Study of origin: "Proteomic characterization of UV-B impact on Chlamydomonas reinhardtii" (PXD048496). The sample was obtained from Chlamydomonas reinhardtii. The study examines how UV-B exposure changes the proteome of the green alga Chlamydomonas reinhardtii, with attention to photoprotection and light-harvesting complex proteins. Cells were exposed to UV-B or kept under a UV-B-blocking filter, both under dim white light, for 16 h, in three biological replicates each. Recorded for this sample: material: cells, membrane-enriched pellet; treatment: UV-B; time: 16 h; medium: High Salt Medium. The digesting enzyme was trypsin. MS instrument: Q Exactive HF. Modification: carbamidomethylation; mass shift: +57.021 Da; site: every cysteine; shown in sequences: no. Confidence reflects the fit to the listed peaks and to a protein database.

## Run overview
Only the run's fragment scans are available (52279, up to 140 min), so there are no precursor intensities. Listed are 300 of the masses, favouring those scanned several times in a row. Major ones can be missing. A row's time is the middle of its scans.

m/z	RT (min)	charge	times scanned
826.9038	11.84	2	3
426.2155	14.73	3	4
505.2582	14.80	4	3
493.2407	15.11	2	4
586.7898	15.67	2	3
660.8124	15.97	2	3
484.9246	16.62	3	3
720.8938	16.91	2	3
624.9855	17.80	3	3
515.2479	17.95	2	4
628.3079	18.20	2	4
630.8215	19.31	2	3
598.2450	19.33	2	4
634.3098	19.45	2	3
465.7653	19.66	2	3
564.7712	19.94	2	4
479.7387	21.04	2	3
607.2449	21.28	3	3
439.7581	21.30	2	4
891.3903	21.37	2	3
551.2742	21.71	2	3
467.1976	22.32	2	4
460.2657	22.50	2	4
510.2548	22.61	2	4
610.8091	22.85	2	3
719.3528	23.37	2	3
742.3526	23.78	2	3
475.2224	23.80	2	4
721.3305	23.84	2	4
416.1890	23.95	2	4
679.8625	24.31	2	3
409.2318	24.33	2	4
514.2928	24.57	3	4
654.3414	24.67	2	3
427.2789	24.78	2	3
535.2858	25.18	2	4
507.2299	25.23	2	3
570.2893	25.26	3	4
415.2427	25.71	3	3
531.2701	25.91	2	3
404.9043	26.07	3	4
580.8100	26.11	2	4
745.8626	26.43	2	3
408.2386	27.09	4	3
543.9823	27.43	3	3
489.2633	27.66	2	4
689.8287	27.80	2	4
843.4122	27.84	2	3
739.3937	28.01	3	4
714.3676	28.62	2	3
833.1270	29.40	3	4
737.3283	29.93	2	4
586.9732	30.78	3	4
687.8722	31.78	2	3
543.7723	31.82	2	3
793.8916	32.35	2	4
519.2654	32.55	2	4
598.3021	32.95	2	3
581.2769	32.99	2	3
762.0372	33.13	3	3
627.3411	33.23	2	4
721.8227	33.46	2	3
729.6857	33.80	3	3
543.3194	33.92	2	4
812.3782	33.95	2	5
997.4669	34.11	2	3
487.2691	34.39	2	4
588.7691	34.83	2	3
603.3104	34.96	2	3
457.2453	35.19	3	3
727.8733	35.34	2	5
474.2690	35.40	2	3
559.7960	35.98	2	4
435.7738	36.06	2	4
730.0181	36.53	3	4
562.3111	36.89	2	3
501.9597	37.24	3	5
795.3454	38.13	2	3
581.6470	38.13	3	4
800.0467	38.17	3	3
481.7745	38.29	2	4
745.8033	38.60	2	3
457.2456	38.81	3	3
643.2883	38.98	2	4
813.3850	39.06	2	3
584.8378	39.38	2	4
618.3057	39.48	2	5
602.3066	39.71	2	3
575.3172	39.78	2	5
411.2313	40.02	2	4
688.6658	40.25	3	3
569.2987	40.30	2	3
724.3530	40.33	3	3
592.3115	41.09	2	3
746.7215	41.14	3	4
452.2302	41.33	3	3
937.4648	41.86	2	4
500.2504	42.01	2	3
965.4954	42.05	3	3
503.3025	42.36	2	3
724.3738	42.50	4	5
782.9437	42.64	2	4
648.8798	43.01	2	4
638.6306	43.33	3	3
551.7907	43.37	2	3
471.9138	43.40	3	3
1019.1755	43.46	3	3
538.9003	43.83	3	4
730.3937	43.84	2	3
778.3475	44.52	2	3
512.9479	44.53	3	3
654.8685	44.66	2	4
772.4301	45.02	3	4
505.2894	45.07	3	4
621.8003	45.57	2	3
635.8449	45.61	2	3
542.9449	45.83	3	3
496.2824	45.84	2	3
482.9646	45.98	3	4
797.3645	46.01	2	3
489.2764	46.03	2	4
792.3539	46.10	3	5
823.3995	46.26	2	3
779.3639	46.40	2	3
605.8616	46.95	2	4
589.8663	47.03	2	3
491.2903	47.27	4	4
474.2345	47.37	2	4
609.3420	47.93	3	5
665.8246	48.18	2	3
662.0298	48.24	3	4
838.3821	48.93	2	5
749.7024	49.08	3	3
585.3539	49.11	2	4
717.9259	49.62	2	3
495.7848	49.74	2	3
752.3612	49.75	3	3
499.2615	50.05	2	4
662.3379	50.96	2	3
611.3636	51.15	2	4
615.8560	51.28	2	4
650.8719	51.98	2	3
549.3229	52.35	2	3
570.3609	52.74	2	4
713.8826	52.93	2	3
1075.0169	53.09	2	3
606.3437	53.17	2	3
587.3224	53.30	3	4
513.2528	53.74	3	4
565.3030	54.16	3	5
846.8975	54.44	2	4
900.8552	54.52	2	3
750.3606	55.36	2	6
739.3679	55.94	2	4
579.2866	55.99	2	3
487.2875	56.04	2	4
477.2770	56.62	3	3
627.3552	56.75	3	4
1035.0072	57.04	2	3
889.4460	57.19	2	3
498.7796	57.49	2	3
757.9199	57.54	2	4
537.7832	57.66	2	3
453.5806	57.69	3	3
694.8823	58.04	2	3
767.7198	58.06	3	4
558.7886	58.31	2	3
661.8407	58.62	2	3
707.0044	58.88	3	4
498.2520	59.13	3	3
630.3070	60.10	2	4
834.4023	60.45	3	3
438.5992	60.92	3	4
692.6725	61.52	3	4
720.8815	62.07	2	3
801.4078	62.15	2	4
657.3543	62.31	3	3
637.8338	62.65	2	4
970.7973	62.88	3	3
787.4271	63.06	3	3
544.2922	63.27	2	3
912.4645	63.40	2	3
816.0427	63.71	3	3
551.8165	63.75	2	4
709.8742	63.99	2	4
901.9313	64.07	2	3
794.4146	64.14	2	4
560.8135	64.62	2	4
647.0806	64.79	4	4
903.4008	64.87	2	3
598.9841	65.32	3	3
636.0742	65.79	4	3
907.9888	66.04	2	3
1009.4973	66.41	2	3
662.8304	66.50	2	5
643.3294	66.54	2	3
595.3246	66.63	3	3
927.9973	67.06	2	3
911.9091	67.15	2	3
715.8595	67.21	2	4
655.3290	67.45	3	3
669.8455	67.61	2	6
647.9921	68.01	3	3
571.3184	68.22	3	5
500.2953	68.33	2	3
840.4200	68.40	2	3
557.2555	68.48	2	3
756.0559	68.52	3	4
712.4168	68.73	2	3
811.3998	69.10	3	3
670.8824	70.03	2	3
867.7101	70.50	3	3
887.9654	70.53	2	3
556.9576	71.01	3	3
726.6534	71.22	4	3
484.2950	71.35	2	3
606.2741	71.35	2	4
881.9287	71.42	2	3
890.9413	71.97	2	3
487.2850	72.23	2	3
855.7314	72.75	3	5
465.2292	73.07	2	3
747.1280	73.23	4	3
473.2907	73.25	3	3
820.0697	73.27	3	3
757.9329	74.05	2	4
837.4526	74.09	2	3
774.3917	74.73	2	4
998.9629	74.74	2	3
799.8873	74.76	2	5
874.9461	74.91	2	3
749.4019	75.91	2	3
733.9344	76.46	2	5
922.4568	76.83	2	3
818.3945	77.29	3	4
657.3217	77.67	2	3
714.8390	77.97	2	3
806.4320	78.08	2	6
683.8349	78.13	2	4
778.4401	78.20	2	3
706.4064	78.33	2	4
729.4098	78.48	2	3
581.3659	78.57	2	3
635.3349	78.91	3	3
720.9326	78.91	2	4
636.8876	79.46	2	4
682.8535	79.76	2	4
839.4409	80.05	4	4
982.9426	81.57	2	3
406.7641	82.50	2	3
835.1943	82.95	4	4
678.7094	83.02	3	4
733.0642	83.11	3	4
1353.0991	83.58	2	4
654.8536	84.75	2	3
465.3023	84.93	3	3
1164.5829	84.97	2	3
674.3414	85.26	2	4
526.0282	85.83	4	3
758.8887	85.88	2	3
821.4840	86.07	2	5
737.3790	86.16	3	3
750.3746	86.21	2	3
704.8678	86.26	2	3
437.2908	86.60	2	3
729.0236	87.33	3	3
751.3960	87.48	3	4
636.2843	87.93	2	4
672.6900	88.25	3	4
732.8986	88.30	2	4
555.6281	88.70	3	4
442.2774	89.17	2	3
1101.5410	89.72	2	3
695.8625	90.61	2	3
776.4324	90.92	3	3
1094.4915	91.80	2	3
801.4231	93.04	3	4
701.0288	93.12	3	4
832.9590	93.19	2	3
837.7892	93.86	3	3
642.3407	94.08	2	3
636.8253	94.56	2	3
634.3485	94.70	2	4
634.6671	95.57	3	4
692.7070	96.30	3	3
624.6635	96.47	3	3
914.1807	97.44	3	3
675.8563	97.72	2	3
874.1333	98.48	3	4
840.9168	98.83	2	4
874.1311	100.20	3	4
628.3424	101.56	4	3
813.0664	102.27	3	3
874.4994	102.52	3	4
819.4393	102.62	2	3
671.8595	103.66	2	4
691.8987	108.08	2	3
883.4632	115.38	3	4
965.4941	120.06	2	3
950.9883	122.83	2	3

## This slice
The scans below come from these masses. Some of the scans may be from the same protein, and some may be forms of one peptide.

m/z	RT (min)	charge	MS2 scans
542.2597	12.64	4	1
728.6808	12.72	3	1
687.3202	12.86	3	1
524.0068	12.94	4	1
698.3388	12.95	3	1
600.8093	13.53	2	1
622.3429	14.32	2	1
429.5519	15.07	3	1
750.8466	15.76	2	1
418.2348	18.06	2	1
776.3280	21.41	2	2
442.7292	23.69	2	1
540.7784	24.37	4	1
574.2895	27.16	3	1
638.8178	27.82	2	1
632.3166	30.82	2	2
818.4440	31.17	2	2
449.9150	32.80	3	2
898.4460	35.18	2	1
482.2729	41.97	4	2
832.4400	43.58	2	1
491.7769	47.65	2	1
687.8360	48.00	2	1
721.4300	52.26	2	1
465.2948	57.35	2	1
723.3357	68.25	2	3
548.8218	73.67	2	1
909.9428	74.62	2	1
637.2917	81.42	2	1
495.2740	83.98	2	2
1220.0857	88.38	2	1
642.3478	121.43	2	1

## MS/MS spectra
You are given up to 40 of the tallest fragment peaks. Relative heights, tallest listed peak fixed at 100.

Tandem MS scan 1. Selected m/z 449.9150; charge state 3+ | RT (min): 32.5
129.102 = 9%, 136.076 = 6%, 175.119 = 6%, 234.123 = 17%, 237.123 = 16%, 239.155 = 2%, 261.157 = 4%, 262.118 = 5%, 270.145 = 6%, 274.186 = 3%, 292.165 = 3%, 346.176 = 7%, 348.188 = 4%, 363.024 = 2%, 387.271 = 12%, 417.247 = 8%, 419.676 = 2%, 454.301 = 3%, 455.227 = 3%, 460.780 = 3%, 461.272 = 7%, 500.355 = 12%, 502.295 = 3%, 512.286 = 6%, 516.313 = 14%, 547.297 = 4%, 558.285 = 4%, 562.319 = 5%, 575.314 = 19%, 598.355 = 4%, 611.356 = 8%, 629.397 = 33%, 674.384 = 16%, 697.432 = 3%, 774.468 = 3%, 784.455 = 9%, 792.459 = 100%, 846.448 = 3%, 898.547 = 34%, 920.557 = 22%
Peaks accounted for: 175.119 y1, 274.186 y2, 387.271 y3, 500.355 y4, 629.397 y5, 792.459 y6, 920.557 y7, 460.780 y7(2+), 237.123 a2, 292.165 int. YK, 455.227 int. YYK, 136.076 Imm-Y
Best hit: TYYKYELLVR
Confidence: 0.99
Other possibilities: none in contention
Protein: Oxygen-evolving enhancer protein 2, chloroplastic (PSBP, P11471)

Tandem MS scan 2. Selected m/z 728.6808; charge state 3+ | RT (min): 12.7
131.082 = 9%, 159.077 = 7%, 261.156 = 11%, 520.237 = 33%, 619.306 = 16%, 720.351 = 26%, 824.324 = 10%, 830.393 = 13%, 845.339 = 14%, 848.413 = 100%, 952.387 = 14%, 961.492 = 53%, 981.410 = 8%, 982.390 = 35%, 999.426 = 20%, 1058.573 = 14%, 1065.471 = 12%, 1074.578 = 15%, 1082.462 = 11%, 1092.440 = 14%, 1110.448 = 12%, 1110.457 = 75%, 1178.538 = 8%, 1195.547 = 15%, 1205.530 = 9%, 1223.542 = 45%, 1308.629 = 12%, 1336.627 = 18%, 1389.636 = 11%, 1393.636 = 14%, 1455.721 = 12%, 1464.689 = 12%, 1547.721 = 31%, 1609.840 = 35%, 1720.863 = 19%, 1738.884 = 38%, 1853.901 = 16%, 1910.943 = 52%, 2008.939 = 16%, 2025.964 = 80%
Peaks accounted for: 261.156 y2, 131.082 y2(2+), 520.237 y5, 619.306 y6, 720.351 y7, 848.413 y9, 961.492 y10, 1074.578 y11, 1609.840 y16, 1738.884 y17, 1853.901 y18, 1910.943 y19, 2025.964 y20, 159.077 b2, 845.339 b9, 982.390 b10, 1110.457 b11, 1223.542 b12, 1336.627 b13, 1393.636 b14, 1464.689 b15, 830.393 y9-H2O, 1720.863 y17-H2O, 2008.939 y20-NH3, 1092.440 b11-H2O, 1205.530 b12-H2O, 1547.721 b16-H2O, 1082.462 a11, 1195.547 a12, 1308.629 a13
Best hit: SADGDEGGRHQLIGATVGSDNK
Confidence: 0.99
Other possibilities: none in contention
Protein: Oxygen-evolving enhancer protein 2, chloroplastic (PSBP, P11471)

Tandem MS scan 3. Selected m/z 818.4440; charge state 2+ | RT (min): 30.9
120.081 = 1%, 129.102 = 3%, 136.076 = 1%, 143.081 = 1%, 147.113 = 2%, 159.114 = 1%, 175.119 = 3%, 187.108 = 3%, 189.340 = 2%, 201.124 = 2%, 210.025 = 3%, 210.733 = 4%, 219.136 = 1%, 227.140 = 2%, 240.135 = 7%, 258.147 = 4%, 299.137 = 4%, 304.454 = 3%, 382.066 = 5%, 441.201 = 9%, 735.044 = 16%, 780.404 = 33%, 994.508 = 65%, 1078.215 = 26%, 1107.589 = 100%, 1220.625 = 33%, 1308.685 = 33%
Peaks accounted for: 147.113 y1, 780.404 y7, 994.508 y9, 1107.589 y10, 187.108 b2, 258.147 b3, 129.102 y1-H2O, 240.135 b3-H2O, 159.114 a2, 143.081 int. AA, 201.124 int. SL
Best hit: VSAASLLDVSTTTDKK
Confidence: 0.90
Other possibilities: none in contention
Protein: Oxygen-evolving enhancer protein 2, chloroplastic (PSBP, P11471)

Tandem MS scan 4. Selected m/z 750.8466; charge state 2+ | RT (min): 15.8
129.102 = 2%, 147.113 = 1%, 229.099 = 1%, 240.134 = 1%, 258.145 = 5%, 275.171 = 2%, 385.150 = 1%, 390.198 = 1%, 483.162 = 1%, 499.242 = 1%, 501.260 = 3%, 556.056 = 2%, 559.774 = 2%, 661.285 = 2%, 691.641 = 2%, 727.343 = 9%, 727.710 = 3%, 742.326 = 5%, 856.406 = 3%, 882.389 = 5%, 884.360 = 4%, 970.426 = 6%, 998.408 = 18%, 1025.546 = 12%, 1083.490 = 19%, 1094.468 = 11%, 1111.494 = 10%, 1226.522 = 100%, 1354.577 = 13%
Peaks accounted for: 147.113 y1, 275.171 y2, 390.198 y3, 501.260 y8(2+), 385.150 b3, 884.360 b7, 998.408 b8, 1111.494 b9, 1226.522 b10, 1354.577 b11, 129.102 y1-H2O, 258.145 y2-NH3, 1094.468 b9-NH3, 742.326 precursor-NH3(2+)
Best hit: CLQ[Ammonia-loss]DNRNNLDQK
Confidence: 0.70
Other possibilities: none in contention
Protein: Golgi apparatus protein 1 (CHLRE_01g005050v5, A8JFZ2), if the peptide is right

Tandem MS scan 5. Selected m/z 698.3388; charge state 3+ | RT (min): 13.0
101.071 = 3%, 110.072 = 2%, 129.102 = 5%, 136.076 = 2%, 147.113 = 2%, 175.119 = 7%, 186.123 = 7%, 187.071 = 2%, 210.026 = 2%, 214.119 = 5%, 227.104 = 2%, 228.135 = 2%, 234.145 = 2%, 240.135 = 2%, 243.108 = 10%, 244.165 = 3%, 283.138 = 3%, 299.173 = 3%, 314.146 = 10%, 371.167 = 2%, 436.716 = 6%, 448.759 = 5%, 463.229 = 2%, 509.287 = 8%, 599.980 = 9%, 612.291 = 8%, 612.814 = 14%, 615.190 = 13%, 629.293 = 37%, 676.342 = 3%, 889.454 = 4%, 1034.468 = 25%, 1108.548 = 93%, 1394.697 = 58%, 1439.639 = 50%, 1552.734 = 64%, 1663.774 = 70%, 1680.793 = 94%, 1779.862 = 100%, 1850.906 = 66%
Peaks accounted for: 175.119 y1, 436.716 y7(2+), 1108.548 y9, 612.291 y10(2+), 1439.639 y12, 1552.734 y13, 1680.793 y14, 1779.862 y15, 1850.906 y16, 243.108 b3, 314.146 b4, 1663.774 y14-NH3, 228.135 int. VQ, 299.173 int. QAV, 101.071 Imm-Q, 110.072 Imm-H
Best hit: GGQAVQLSEDHVPDREAER
Confidence: 0.99
Other possibilities: none in contention
Protein: PPM-type phosphatase domain-containing protein (CHLRE_08g365632v5, A0A2K3DGU8)

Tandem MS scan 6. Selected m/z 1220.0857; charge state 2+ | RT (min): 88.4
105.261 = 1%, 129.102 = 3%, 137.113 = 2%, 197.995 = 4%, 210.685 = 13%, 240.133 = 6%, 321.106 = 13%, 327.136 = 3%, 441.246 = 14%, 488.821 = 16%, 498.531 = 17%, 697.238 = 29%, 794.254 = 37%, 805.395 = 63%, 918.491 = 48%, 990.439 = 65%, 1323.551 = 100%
Peaks accounted for: 805.395 y7, 918.491 y8, 321.106 b2, 697.238 b5, 1323.551 b11, 129.102 y1-H2O, 794.254 b6-H2O, 441.246 int. VNNL
Best hit: [Formyl]-YEDNFDAVNNLVVIAQDTDKK
Confidence: 0.35
Other possibilities: none in contention
Protein: Oxygen-evolving enhancer protein 2, chloroplastic (PSBP, P11471), if the peptide is right

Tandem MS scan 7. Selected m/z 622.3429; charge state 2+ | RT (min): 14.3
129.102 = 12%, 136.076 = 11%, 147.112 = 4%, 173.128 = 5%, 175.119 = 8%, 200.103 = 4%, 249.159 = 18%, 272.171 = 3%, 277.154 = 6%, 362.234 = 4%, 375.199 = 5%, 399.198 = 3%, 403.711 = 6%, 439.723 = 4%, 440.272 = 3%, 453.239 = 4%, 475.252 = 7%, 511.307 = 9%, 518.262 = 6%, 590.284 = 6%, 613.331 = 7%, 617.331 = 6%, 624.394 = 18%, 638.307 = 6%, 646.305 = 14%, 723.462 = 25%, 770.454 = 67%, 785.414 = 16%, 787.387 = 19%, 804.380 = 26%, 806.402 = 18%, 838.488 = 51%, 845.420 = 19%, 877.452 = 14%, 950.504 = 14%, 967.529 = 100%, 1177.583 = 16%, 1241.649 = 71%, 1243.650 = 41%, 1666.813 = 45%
Peaks accounted for: 175.119 y1, 440.272 y3, 511.307 y4, 624.394 y5, 723.462 y6, 362.234 y6(2+), 838.488 y7, 967.529 y8, 277.154 b2, 950.504 y8-NH3, 249.159 a2, 613.331 precursor-H2O(2+), 136.076 Imm-Y
Best hit: YLEDVIAHKR
Confidence: 0.99
Other possibilities: none in contention
Protein: Uncharacterized protein (CHLRE_13g568900v5, A8HS59)

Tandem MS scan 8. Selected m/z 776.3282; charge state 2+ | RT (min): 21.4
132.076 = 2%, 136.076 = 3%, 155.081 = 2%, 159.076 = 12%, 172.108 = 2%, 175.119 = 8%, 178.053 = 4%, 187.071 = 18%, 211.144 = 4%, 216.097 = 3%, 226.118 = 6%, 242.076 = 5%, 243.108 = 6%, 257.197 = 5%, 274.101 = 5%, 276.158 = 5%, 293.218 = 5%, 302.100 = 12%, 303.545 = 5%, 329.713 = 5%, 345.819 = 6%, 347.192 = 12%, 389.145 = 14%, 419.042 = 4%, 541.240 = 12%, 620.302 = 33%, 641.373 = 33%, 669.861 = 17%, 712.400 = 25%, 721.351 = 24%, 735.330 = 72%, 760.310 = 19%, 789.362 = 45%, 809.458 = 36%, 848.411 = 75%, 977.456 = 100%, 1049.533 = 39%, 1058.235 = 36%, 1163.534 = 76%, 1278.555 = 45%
Peaks accounted for: 276.158 y2, 347.192 y3, 620.302 y5, 735.330 y6, 848.411 y7, 977.456 y8, 1163.534 y10, 187.071 b2, 302.100 b3, 159.076 a2, 274.101 a3, 389.145 int. IDC
Best hit: DADSGEEIDCLAEK
Confidence: 0.99
Other possibilities: none in contention
Protein: Golgi apparatus protein 1 (CHLRE_01g005050v5, A8JFZ2)

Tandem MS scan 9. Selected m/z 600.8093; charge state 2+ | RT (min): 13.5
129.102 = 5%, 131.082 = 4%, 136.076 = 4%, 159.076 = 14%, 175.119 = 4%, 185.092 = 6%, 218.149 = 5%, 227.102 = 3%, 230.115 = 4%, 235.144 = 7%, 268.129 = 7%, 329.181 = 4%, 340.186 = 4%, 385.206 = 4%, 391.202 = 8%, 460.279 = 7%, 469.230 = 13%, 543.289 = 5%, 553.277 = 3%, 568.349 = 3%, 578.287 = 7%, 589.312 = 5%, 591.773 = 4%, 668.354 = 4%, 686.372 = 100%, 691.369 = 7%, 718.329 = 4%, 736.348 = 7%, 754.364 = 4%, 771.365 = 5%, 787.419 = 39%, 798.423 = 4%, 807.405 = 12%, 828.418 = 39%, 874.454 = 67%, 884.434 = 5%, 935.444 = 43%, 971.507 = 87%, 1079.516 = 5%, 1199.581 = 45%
Peaks accounted for: 218.149 y2, 460.279 y4, 589.312 y5, 686.372 y6, 787.419 y7, 874.454 y8, 971.507 y9, 159.076 b2, 230.115 b3, 129.102 y1-H2O, 329.181 y3-H2O, 668.354 y6-H2O, 385.206 y7-H2O(2+), 131.082 a2, 185.092 int. PS, 227.102 int. PE, 340.186 int. PEL, 469.230 int. PELE
Best hit: SAAPSTPELEAK
Confidence: 0.99
Other possibilities: none in contention
Protein: 38 kDa RNA-binding protein (RB38, Q6EMK7)

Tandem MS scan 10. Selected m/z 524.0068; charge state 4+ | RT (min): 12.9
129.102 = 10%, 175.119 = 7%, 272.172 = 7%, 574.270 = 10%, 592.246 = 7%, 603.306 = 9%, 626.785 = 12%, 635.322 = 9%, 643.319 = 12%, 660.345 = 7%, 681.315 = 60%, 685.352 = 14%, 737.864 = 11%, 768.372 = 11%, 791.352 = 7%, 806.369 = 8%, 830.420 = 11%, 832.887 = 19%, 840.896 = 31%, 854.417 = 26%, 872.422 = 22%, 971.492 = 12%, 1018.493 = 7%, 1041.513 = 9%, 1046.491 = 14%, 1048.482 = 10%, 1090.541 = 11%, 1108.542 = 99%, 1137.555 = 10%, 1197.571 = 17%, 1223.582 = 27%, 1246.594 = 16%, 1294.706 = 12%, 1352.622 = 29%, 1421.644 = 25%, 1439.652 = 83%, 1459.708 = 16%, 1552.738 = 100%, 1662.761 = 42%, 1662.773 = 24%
The same neutral mass as scan 5, in a different charge state and at about the same time. The peaks in common include scan 5's y1, y9, y12 and y13.
Peaks accounted for: 175.119 y1, 660.345 y5, 872.422 y7, 971.492 y8, 1108.542 y9, 1223.582 y10, 1352.622 y11, 1439.652 y12, 1552.738 y13, 840.896 y14(2+), 1018.493 y18(2+), 643.319 y5-NH3, 854.417 y7-H2O, 1090.541 y9-H2O, 1421.644 y12-H2O, 1662.773 y14-H2O
Best hit: GGQAVQLSEDHVPDREAER
Confidence: 0.99
Other possibilities: none in contention
Protein: PPM-type phosphatase domain-containing protein (CHLRE_08g365632v5, A0A2K3DGU8)

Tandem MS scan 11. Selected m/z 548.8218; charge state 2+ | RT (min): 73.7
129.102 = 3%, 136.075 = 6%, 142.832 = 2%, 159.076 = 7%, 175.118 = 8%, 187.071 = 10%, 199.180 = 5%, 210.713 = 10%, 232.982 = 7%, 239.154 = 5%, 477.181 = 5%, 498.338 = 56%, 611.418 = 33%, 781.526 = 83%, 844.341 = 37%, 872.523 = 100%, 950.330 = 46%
Peaks accounted for: 175.118 y1, 498.338 y4, 611.418 y5, 781.526 y7, 187.071 b2, 159.076 a2
Best hit: DAEGLLPLLR
Confidence: 0.99
Other possibilities: none in contention
Protein: U3 small nucleolar RNA-associated protein 15 C-terminal domain-containing protein (CHLRE_03g196850v5, A0A2K3DYQ4)

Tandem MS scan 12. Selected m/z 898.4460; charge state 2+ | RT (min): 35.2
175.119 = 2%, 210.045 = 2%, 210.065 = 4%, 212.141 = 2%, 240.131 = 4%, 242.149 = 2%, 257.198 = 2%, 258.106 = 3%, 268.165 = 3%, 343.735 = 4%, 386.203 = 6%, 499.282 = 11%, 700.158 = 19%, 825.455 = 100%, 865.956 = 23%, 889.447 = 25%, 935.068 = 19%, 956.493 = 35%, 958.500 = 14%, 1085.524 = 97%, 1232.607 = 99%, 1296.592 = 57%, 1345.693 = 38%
Peaks accounted for: no ion series assigned
Best hit: no peptide assigned

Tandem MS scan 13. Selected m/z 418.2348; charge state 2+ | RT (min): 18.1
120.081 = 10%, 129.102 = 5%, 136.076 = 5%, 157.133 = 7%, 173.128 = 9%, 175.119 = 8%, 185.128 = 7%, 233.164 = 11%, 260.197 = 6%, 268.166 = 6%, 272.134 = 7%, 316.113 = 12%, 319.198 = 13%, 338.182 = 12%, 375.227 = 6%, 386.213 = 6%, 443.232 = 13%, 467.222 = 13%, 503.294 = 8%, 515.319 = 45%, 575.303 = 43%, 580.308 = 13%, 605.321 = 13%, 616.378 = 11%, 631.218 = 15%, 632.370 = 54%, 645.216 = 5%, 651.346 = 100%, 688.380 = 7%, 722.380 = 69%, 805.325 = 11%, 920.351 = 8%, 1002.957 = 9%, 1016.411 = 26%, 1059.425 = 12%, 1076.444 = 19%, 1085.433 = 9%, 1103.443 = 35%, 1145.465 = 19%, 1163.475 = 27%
Peaks accounted for: 175.119 y1, 338.182 y2, 467.222 y3, 580.308 y4, 651.346 y5, 722.380 y6, 185.128 b2, 157.133 a2, 136.076 Imm-Y
Best hit: LAALEYR
Confidence: 0.90
Other possibilities: none in contention
Protein: Golgi apparatus protein 1 (CHLRE_01g005050v5, A8JFZ2)

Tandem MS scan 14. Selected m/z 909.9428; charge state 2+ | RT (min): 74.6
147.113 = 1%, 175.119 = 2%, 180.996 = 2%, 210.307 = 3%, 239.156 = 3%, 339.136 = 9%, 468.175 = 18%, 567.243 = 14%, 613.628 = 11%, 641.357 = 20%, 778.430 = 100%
Peaks accounted for: 175.119 y1, 778.430 y7, 339.136 b2, 468.175 b3, 567.243 b4
Best hit: [Formyl]-YFEVIM[Oxidation]VDPAHNAIR
Confidence: 0.40
Other possibilities: none in contention
Protein: Ribosomal protein L15 (CHLRE_02g091100v5, A0A2K3E189), if the peptide is right

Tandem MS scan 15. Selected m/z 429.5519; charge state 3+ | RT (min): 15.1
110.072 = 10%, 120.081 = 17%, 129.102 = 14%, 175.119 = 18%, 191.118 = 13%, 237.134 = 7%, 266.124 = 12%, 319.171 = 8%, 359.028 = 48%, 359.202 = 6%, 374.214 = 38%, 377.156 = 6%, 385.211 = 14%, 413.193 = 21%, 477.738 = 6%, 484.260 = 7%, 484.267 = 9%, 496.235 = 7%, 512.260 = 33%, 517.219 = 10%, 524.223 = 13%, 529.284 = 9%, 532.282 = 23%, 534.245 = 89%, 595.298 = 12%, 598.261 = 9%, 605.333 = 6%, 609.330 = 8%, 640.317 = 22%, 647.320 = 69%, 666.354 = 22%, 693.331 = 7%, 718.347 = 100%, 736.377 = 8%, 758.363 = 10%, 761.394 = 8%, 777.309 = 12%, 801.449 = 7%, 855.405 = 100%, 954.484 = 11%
Peaks accounted for: 175.119 y1, 374.214 y3, 534.245 y4, 266.124 b3, 413.193 b4, 512.260 b5, 640.317 b6, 517.219 y4-NH3, 758.363 y6-NH3, 736.377 b7-NH3, 484.267 a5, 110.072 Imm-H, 120.081 Imm-F
Best hit: GAHFVQLCAQR
Confidence: 0.99
Other possibilities: none in contention
Protein: methylcrotonoyl-CoA carboxylase (CHLRE_03g181200v5, A0A2K3DXT5)
Likely interfering peptide: AFIVHADNVGSR/3 at m/z 429.23, with 319.171 y3, 532.282 y5, 718.347 y7, 855.405 y8

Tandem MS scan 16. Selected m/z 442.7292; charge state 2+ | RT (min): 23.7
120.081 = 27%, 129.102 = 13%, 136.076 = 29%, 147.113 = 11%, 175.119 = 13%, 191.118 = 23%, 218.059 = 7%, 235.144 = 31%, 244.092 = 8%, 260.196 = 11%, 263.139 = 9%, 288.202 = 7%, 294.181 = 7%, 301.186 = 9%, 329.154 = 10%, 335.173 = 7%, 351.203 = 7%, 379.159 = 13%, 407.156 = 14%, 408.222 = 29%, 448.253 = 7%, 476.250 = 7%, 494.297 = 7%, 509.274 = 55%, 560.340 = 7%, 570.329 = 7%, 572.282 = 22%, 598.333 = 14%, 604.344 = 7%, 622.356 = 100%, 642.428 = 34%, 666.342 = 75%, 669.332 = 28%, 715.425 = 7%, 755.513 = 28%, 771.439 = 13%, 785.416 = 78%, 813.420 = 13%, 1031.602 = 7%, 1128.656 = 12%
Peaks accounted for: 147.113 y1, 260.196 y2, 494.297 y4, 666.342 y6, 813.420 y7, 129.102 y1-H2O, 191.118 a2, 244.092 int. GDA, 407.156 int. GDAY, 120.081 Imm-F, 136.076 Imm-Y
Best hit: AFGDAYLK
Confidence: 0.99
Other possibilities: none in contention
Protein: PPM-type phosphatase domain-containing protein (CHLRE_08g365632v5, A0A2K3DGU8)
Likely interfering peptide: VYLTGGFK/2 at m/z 442.75, with 263.139 b2, 294.181 y2, 351.203 y3, 408.222 y4, 509.274 y5, 622.356 y6, 785.416 y7

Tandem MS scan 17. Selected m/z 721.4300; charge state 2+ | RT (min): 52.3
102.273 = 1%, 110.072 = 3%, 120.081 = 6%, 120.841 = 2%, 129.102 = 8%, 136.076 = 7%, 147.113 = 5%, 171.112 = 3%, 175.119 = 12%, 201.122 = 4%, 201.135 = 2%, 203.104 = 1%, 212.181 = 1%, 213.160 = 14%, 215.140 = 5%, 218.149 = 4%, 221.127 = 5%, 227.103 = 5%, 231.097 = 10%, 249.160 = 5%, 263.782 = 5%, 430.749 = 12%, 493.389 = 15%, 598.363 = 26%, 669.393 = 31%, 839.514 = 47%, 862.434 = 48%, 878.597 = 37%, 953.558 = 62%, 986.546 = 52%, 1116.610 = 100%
Peaks accounted for: 175.119 y1, 598.363 y6, 669.393 y7, 839.514 y9, 953.558 y10, 1116.610 y11, 213.160 b2, 171.112 int. GL, 136.076 Imm-Y
Best hit: VIIYNGLAPAVVGR
Confidence: 0.99
Other possibilities: none in contention
Protein: U3 small nucleolar RNA-associated protein 15 C-terminal domain-containing protein (CHLRE_03g196850v5, A0A2K3DYQ4)

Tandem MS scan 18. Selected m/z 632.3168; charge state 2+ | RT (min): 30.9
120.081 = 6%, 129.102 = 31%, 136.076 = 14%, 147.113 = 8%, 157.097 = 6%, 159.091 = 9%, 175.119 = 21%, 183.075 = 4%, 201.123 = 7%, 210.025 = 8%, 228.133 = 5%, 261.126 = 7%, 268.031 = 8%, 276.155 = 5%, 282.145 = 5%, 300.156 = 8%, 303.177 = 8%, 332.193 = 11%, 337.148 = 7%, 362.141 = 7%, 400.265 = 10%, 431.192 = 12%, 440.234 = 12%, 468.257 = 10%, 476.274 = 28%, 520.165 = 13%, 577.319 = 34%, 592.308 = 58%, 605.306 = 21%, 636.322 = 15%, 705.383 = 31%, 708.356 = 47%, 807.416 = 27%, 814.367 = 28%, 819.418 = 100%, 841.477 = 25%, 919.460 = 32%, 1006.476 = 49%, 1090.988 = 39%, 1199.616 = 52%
Peaks accounted for: 147.113 y1, 276.155 y2, 476.274 y4, 577.319 y5, 708.356 y6, 157.097 b2, 129.102 a2
Best hit: GVGDQVMTSLEK
Confidence: 0.99
Other possibilities: none in contention
Protein: AI-2E family transporter (CHLRE_05g244900v5, A0A2K3DS76)

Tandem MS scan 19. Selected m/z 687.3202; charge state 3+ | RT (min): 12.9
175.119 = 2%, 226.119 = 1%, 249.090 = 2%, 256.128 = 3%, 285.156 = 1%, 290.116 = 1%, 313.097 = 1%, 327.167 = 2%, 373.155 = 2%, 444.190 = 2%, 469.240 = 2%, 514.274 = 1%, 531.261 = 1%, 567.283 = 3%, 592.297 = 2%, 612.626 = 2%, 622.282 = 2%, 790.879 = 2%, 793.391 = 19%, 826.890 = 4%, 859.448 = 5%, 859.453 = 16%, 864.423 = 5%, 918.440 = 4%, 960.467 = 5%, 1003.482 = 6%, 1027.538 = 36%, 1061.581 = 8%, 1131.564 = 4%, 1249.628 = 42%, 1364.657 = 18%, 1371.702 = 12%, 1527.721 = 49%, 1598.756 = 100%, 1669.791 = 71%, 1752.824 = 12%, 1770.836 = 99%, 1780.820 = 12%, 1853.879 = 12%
Peaks accounted for: 175.119 y1, 567.283 y5, 793.391 y7, 1249.628 y11, 1364.657 y12, 1527.721 y13, 1598.756 y14, 1669.791 y15, 1770.836 y16, 290.116 b3, 1131.564 y10-NH3, 790.879 y14-H2O(2+), 826.890 y15-NH3(2+), 1752.824 y16-H2O, 1853.879 y17-CH4SO, 226.119 b3-CH4SO, 327.167 b4-CH4SO, 373.155 b4-H2O, 444.190 b5-H2O, 469.240 b6-CH4SO, 249.090 int. M[Oxidation]T
Best hit: AAM[Oxidation]TAAYDTQARPEYASAR
Confidence: 0.99
Other possibilities: none in contention
Protein: methylcrotonoyl-CoA carboxylase (CHLRE_03g181200v5, A0A2K3DXT5)

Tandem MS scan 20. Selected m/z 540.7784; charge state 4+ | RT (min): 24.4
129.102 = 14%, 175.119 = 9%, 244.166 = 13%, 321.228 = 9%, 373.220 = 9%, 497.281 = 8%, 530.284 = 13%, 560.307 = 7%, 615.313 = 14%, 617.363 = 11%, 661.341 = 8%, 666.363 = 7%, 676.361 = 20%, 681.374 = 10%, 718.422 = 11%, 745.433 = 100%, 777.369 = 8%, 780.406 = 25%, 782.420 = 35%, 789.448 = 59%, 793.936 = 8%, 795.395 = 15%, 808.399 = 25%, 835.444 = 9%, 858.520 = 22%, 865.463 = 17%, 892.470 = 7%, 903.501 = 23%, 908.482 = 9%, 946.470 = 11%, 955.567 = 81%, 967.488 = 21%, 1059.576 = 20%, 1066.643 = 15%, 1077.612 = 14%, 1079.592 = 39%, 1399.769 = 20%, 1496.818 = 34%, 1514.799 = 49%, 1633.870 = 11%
Peaks accounted for: 244.166 y2, 1059.576 y9, 530.284 y9(2+), 1399.769 y13, 1496.818 y14, 129.102 y1-H2O
Best hit: SVSDTSSPGAVLGCLKDNKPK
Confidence: 0.60
Other possibilities: none in contention
Protein: Golgi apparatus protein 1 (CHLRE_01g005050v5, A8JFZ2), if the peptide is right

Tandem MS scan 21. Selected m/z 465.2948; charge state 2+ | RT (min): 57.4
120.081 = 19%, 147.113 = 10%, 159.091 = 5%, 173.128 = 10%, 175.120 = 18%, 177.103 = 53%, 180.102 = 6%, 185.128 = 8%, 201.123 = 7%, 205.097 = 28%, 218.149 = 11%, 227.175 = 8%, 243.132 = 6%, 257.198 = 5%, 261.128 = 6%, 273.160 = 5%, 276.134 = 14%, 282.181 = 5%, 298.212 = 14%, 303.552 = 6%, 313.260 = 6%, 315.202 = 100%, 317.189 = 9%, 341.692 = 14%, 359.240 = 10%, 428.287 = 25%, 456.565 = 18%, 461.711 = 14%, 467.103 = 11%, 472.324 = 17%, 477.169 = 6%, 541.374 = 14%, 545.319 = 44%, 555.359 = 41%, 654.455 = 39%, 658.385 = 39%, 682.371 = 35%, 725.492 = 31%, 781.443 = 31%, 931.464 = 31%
Peaks accounted for: 147.113 y1, 218.149 y2, 315.202 y3, 428.287 y4, 541.374 y5, 654.455 y6, 725.492 y7, 205.097 b2, 276.134 b3, 201.123 y2-NH3, 177.103 a2, 185.128 int. AL, 227.175 int. LL, 282.181 int. LPA, 298.212 int. ALL, 120.081 Imm-F
Best hit: GFALLLPAK
Confidence: 0.99
Other possibilities: none in contention
Protein: Oxygen-evolving enhancer protein 2, chloroplastic (PSBP, P11471)

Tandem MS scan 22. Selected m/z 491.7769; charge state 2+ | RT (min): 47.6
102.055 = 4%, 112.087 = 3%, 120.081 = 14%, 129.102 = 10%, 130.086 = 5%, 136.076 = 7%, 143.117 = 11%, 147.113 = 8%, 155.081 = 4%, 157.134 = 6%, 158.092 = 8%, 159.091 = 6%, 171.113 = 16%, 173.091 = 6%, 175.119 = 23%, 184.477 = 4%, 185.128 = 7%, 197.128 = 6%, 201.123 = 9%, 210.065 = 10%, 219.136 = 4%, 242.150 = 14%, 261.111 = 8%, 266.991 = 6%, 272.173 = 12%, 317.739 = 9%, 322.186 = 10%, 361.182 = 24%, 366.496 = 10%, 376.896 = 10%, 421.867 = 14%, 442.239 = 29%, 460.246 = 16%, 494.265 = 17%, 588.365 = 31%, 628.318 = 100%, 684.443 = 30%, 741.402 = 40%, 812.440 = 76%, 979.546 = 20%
Peaks accounted for: 175.119 y1, 442.239 y4, 628.318 y5, 741.402 y6, 812.440 y7, 171.113 b2, 242.150 b3, 158.092 y1-NH3, 143.117 a2, 157.134 int. AL-CO, 185.128 int. AL, 112.087 Imm-R-NH3, 159.091 Imm-W
Best hit: AVALWID[Dehydrated]GR
Confidence: 0.85
Other possibilities: none in contention
Protein: 38 kDa RNA-binding protein (RB38, Q6EMK7)

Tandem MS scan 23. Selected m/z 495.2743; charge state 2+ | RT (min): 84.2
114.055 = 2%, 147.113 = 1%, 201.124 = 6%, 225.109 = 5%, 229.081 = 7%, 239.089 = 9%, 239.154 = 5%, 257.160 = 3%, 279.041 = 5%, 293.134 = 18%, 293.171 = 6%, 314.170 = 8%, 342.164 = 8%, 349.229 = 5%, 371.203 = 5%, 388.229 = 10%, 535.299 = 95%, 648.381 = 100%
Peaks accounted for: 388.229 y3, 535.299 y4, 648.381 y5, 114.055 b1, 229.081 b2, 342.164 b3, 257.160 y2-NH3, 371.203 y3-NH3, 314.170 a3
Best hit: [Acetyl]-ADLLFNVR
Confidence: 0.99
Other possibilities: none in contention
Protein: Coatomer subunit epsilon (CHLRE_13g592450v5, A8IWB5)

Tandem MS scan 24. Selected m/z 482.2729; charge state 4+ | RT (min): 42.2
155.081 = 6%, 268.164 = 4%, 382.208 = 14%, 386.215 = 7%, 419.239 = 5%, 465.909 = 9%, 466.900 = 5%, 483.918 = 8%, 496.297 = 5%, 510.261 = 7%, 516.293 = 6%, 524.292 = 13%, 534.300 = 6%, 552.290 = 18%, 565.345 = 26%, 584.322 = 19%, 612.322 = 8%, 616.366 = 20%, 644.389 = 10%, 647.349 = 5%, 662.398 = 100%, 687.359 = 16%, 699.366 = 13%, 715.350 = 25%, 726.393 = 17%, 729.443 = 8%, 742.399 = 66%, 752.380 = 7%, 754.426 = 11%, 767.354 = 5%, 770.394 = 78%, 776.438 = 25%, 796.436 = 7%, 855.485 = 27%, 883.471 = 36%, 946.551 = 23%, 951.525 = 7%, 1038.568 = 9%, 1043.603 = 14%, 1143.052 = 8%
Peaks accounted for: 742.399 y7, 855.485 y8, 419.239 y8-H2O(2+)
Best hit: AVGYVLATPAQLGPNDVLK
Confidence: 0.60
Other possibilities: none in contention
Protein: Leucine-rich repeat-containing N-terminal plant-type domain-containing protein (CHLRE_17g720300v5, A0A2K3CQ89), if the peptide is right

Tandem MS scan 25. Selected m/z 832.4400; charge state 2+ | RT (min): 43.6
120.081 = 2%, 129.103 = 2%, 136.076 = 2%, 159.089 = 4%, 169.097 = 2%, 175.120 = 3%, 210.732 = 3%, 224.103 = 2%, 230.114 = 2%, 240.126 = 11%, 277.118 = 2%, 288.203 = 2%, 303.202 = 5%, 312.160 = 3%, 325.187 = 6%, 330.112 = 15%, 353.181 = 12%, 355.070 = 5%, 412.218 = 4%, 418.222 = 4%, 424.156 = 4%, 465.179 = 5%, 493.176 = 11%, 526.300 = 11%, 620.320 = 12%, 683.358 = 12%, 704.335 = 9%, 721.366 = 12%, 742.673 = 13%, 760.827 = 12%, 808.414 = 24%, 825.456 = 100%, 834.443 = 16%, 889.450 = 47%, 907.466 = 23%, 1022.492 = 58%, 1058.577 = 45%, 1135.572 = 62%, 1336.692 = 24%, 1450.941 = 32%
Peaks accounted for: 303.202 y2, 418.222 y3, 620.320 y5, 721.366 y6, 907.466 y8, 1022.492 y9, 1135.572 y10, 704.335 y6-NH3, 889.450 y8-H2O, 169.097 b2-H2O
Best hit: VSAASLLDVSTTTDKK[Formyl]
Confidence: 0.55
Other possibilities: VSAASLLDVSTTTDK[Formyl]K, probability 0.35
Too few site-determining ions to place the modification firmly.
Protein: Oxygen-evolving enhancer protein 2, chloroplastic (PSBP, P11471)

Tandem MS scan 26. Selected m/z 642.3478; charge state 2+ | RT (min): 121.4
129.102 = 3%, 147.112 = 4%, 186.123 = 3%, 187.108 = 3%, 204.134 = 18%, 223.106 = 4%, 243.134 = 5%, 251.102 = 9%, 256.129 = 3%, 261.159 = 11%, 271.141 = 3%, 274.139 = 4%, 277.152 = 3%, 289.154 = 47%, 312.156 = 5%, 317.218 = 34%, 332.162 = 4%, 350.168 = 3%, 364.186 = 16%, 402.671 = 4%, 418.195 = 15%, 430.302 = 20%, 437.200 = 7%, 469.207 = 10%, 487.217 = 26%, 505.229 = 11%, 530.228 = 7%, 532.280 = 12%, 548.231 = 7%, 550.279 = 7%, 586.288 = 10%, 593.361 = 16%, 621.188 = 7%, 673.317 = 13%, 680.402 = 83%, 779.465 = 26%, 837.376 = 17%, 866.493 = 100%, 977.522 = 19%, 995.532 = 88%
Peaks accounted for: 147.112 y1, 204.134 y2, 317.218 y3, 430.302 y4, 593.361 y5, 680.402 y6, 779.465 y7, 866.493 y8, 995.532 y9, 289.154 b2, 418.195 b3, 505.229 b4, 129.102 y1-H2O, 186.123 y2-H2O, 187.108 y2-NH3, 977.522 y9-H2O, 271.141 b2-H2O, 487.217 b4-H2O, 586.288 b5-H2O, 673.317 b6-H2O, 261.159 a2, 223.106 int. SY-CO, 243.134 int. LE, 251.102 int. SY, 256.129 int. SVS-H2O, 274.139 int. SVS, 277.152 int. YL, 332.162 int. VSY-H2O, 350.168 int. VSY, 364.186 int. SYL, 437.200 int. SVSY
Best hit: [Formyl]-FLESVSYLLGK
Confidence: 0.85
Other possibilities: none in contention
Protein: Oxygen-evolving enhancer protein 2, chloroplastic (PSBP, P11471)

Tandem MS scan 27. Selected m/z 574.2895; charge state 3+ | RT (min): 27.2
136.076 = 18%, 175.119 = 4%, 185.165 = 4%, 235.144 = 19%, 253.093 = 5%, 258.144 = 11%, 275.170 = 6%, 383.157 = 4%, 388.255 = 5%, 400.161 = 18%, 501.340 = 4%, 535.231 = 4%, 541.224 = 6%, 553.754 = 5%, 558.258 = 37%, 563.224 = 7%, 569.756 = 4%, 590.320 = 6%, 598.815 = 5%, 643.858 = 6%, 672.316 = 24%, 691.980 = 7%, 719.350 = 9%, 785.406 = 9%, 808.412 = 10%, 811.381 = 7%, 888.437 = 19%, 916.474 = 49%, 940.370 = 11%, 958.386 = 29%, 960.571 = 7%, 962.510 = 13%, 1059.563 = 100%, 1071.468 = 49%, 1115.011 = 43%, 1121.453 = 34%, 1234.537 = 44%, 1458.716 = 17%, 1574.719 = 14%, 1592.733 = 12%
Peaks accounted for: 275.170 y2, 388.255 y3, 501.340 y4, 962.510 y9, 1059.563 y10, 598.815 y11(2+), 1458.716 y13, 258.144 y2-NH3, 235.144 a2, 400.161 int. FDH, 563.224 int. YFDH, 136.076 Imm-Y
Best hit: VYFDHPDSTSALIQK
Confidence: 0.99
Other possibilities: none in contention
Protein: Golgi apparatus protein 1 (CHLRE_01g005050v5, A8JFZ2)

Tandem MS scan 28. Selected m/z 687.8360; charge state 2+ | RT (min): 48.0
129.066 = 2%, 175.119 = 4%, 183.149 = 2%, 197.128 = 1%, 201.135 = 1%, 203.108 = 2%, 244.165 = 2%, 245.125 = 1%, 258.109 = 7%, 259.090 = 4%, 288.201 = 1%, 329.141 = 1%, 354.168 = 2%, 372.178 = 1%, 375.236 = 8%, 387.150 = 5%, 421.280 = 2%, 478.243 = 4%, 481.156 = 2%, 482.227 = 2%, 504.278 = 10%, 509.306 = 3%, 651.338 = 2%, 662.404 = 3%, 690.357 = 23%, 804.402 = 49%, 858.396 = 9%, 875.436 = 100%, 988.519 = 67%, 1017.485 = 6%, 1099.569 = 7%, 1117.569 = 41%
Peaks accounted for: 175.119 y1, 288.201 y2, 375.236 y3, 504.278 y4, 690.357 y5, 804.402 y6, 875.436 y7, 988.519 y8, 1117.569 y9, 129.066 b2, 258.109 b3, 387.150 b4, 482.227 b5-H2O, 259.090 int. EE, 354.168 int. EEL-H2O, 372.178 int. EEL
Best hit: GAEELANWESLR
Confidence: 0.99
Other possibilities: none in contention
Protein: 38 kDa RNA-binding protein (RB38, Q6EMK7)

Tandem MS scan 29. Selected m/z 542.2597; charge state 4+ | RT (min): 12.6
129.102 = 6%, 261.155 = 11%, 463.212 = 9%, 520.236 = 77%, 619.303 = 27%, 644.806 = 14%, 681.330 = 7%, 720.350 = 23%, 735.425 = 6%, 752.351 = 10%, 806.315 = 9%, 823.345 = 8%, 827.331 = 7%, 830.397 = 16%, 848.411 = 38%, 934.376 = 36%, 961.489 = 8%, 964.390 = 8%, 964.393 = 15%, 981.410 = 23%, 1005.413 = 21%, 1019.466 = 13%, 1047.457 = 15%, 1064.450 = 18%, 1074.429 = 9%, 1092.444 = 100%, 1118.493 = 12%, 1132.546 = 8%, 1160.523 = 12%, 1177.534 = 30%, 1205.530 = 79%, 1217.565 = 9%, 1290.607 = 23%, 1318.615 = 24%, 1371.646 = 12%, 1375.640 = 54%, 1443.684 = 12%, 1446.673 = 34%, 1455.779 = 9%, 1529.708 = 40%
Peaks accounted for: 261.155 y2, 463.212 y4, 520.236 y5, 619.303 y6, 720.350 y7, 848.411 y9, 961.489 y10, 827.331 b9, 964.390 b10, 1092.444 b11, 1205.530 b12, 1318.615 b13, 1375.640 b14, 1446.673 b15, 129.102 y1-H2O, 830.397 y9-H2O, 1074.429 b11-H2O, 1529.708 b16-H2O, 1064.450 a11, 1177.534 a12
Best hit: SAD[Dehydrated]GDEGGRHQLIGATVGSDNK
Confidence: 0.35
Other possibilities: SADGD[Dehydrated]EGGRHQLIGATVGSDNK, probability 0.35; S[Dehydrated]ADGDEGGRHQLIGATVGSDNK, probability 0.10; SADGDE[Dehydrated]GGRHQLIGATVGSDNK, probability 0.05
Too few site-determining ions to place the modification firmly.
Protein: Oxygen-evolving enhancer protein 2, chloroplastic (PSBP, P11471)

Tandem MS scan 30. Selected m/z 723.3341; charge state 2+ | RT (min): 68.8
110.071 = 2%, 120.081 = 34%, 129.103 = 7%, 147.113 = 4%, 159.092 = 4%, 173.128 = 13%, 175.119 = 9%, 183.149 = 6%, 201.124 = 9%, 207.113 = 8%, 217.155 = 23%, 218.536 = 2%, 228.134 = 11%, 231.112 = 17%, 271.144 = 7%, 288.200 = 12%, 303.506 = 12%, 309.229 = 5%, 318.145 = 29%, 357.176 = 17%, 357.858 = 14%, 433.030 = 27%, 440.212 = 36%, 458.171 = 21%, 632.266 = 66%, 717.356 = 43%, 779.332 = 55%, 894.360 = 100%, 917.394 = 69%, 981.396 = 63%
Peaks accounted for: 217.155 y2, 357.176 b3, 632.266 b6, 779.332 b7, 894.360 b8, 981.396 b9, 440.212 b4-CH4SO, 917.394 b9-CH4SO, 129.103 a1, 173.128 int. TV-CO, 201.124 int. TV, 120.081 Imm-F
Best hit: [Formyl]-KEAM[Oxidation]GAFDSFTVV
Confidence: 0.90
Other possibilities: none in contention
Protein: Oxygen-evolving enhancer protein 2, chloroplastic (PSBP, P11471)

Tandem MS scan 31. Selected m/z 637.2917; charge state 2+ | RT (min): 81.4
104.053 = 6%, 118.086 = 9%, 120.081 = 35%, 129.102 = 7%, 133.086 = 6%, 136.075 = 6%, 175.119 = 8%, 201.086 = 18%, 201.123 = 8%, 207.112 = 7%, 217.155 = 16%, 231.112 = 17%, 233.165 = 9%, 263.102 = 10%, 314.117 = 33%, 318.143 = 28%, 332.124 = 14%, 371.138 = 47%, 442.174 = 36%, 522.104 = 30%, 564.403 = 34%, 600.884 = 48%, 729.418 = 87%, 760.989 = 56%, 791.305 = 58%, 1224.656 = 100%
Peaks accounted for: 118.086 y1, 217.155 y2, 201.086 b2, 332.124 b3, 314.117 b3-H2O, 371.138 b4-H2O, 442.174 b5-H2O, 791.305 b8-H2O, 104.053 Imm-M, 120.081 Imm-F
Best hit: EAMGAFDSFTVV
Confidence: 0.90
Other possibilities: none in contention
Protein: Oxygen-evolving enhancer protein 2, chloroplastic (PSBP, P11471)

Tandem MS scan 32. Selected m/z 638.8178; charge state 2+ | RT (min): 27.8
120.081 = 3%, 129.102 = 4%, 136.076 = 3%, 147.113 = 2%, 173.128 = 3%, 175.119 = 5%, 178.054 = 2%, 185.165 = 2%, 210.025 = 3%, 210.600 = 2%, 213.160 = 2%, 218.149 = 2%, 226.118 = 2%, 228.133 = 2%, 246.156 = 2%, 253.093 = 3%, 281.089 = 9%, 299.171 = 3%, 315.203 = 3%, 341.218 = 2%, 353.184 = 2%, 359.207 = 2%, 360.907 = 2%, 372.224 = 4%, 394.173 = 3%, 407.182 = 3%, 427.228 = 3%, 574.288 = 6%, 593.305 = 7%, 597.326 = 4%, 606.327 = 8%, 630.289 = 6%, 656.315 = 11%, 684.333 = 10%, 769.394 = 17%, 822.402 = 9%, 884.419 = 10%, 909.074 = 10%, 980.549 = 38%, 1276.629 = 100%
Peaks accounted for: 175.119 y1, 246.156 y2, 593.305 y5, 427.228 b3, 684.333 b6, 884.419 b8, 1276.629 precursor, 120.081 Imm-F
Best hit: [Formyl]-RLEAADEAFAR
Confidence: 0.35
Other possibilities: none in contention
Protein: Coatomer subunit epsilon (CHLRE_13g592450v5, A8IWB5), if the peptide is right

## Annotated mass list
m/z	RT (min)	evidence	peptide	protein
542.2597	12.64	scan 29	SAD[Dehydrated]GDEGGRHQLIGATVGSDNK (site uncertain)	PSBP
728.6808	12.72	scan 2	SADGDEGGRHQLIGATVGSDNK	PSBP
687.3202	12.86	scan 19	AAM[Oxidation]TAAYDTQARPEYASAR	methylcrotonoyl-CoA carboxylase (A0A2K3DXT5)
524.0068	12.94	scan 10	GGQAVQLSEDHVPDREAER	PPM-type phosphatase domain-containing protein (A0A2K3DGU8)
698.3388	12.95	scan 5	GGQAVQLSEDHVPDREAER	PPM-type phosphatase domain-containing protein (A0A2K3DGU8)
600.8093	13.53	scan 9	SAAPSTPELEAK	RB38
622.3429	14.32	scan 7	YLEDVIAHKR	Uncharacterized protein (A8HS59)
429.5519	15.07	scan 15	GAHFVQLCAQR	methylcrotonoyl-CoA carboxylase (A0A2K3DXT5)
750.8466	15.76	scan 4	CLQ[Ammonia-loss]DNRNNLDQK (uncertain)	Golgi apparatus protein 1 (A8JFZ2), if the peptide is right
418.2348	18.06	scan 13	LAALEYR	Golgi apparatus protein 1 (A8JFZ2)
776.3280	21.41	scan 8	DADSGEEIDCLAEK	Golgi apparatus protein 1 (A8JFZ2)
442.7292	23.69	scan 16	AFGDAYLK	PPM-type phosphatase domain-containing protein (A0A2K3DGU8)
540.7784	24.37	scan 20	SVSDTSSPGAVLGCLKDNKPK (uncertain)	Golgi apparatus protein 1 (A8JFZ2), if the peptide is right
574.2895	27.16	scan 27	VYFDHPDSTSALIQK	Golgi apparatus protein 1 (A8JFZ2)
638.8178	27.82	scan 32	[Formyl]-RLEAADEAFAR (only a guess)	Coatomer subunit epsilon (A8IWB5), if the peptide is right
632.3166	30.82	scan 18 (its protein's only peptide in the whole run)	GVGDQVMTSLEK	AI-2E family transporter (A0A2K3DS76) (rests on one peptide)
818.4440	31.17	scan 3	VSAASLLDVSTTTDKK	PSBP
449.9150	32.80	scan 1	TYYKYELLVR	PSBP
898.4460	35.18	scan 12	unassigned	-
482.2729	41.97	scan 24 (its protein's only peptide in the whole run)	AVGYVLATPAQLGPNDVLK (uncertain)	Leucine-rich repeat-containing N-terminal plant-type domain-containing protein (A0A2K3CQ89), if the peptide is right (rests on one peptide)
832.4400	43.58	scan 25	VSAASLLDVSTTTDKK[Formyl] (site uncertain)	PSBP
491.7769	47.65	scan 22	AVALWID[Dehydrated]GR	RB38
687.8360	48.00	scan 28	GAEELANWESLR	RB38
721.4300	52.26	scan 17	VIIYNGLAPAVVGR	U3 small nucleolar RNA-associated protein 15 C-terminal domain-containing protein (A0A2K3DYQ4)
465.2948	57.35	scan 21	GFALLLPAK	PSBP
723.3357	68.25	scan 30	[Formyl]-KEAM[Oxidation]GAFDSFTVV	PSBP
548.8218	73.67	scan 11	DAEGLLPLLR	U3 small nucleolar RNA-associated protein 15 C-terminal domain-containing protein (A0A2K3DYQ4)
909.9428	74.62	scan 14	[Formyl]-YFEVIM[Oxidation]VDPAHNAIR (only a guess)	Ribosomal protein L15 (A0A2K3E189), if the peptide is right
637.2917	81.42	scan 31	EAMGAFDSFTVV	PSBP
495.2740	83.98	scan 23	[Acetyl]-ADLLFNVR	Coatomer subunit epsilon (A8IWB5)
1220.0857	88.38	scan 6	[Formyl]-YEDNFDAVNNLVVIAQDTDKK (only a guess)	PSBP, if the peptide is right
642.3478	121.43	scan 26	[Formyl]-FLESVSYLLGK	PSBP

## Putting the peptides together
- Scans 1, 2, 3, 21, 25, 26, 29, 30 and 31: 7 peptides of Oxygen-evolving enhancer protein 2, chloroplastic (PSBP, P11471). These scans cover residues 82-90, 137-147, 165-180, 183-214 and 233-245 of its 245 residues. Scan 6 may belong here too.
- Scans 5, 10 and 16: 2 peptides of PPM-type phosphatase domain-containing protein (CHLRE_08g365632v5, A0A2K3DGU8). These scans cover residues 177-195 and 228-235 of its 341 residues.
- Scans 8, 13 and 27: 3 peptides of Golgi apparatus protein 1 (CHLRE_01g005050v5, A8JFZ2). These scans cover residues 198-211, 593-599 and 789-803 of its 870 residues. Scans 4 and 20 may belong here too.
- Scans 9, 22 and 28: 3 peptides of 38 kDa RNA-binding protein (RB38, Q6EMK7). These scans cover residues 79-87, 226-237 and 302-313 of its 382 residues.
- Scans 11 and 17: 2 peptides of U3 small nucleolar RNA-associated protein 15 C-terminal domain-containing protein (CHLRE_03g196850v5, A0A2K3DYQ4). These scans cover residues 66-79 and 438-447 of its 524 residues.
- Scans 15 and 19: 2 peptides of methylcrotonoyl-CoA carboxylase (CHLRE_03g181200v5, A0A2K3DXT5). These scans cover residues 428-438 and 551-569 of its 610 residues.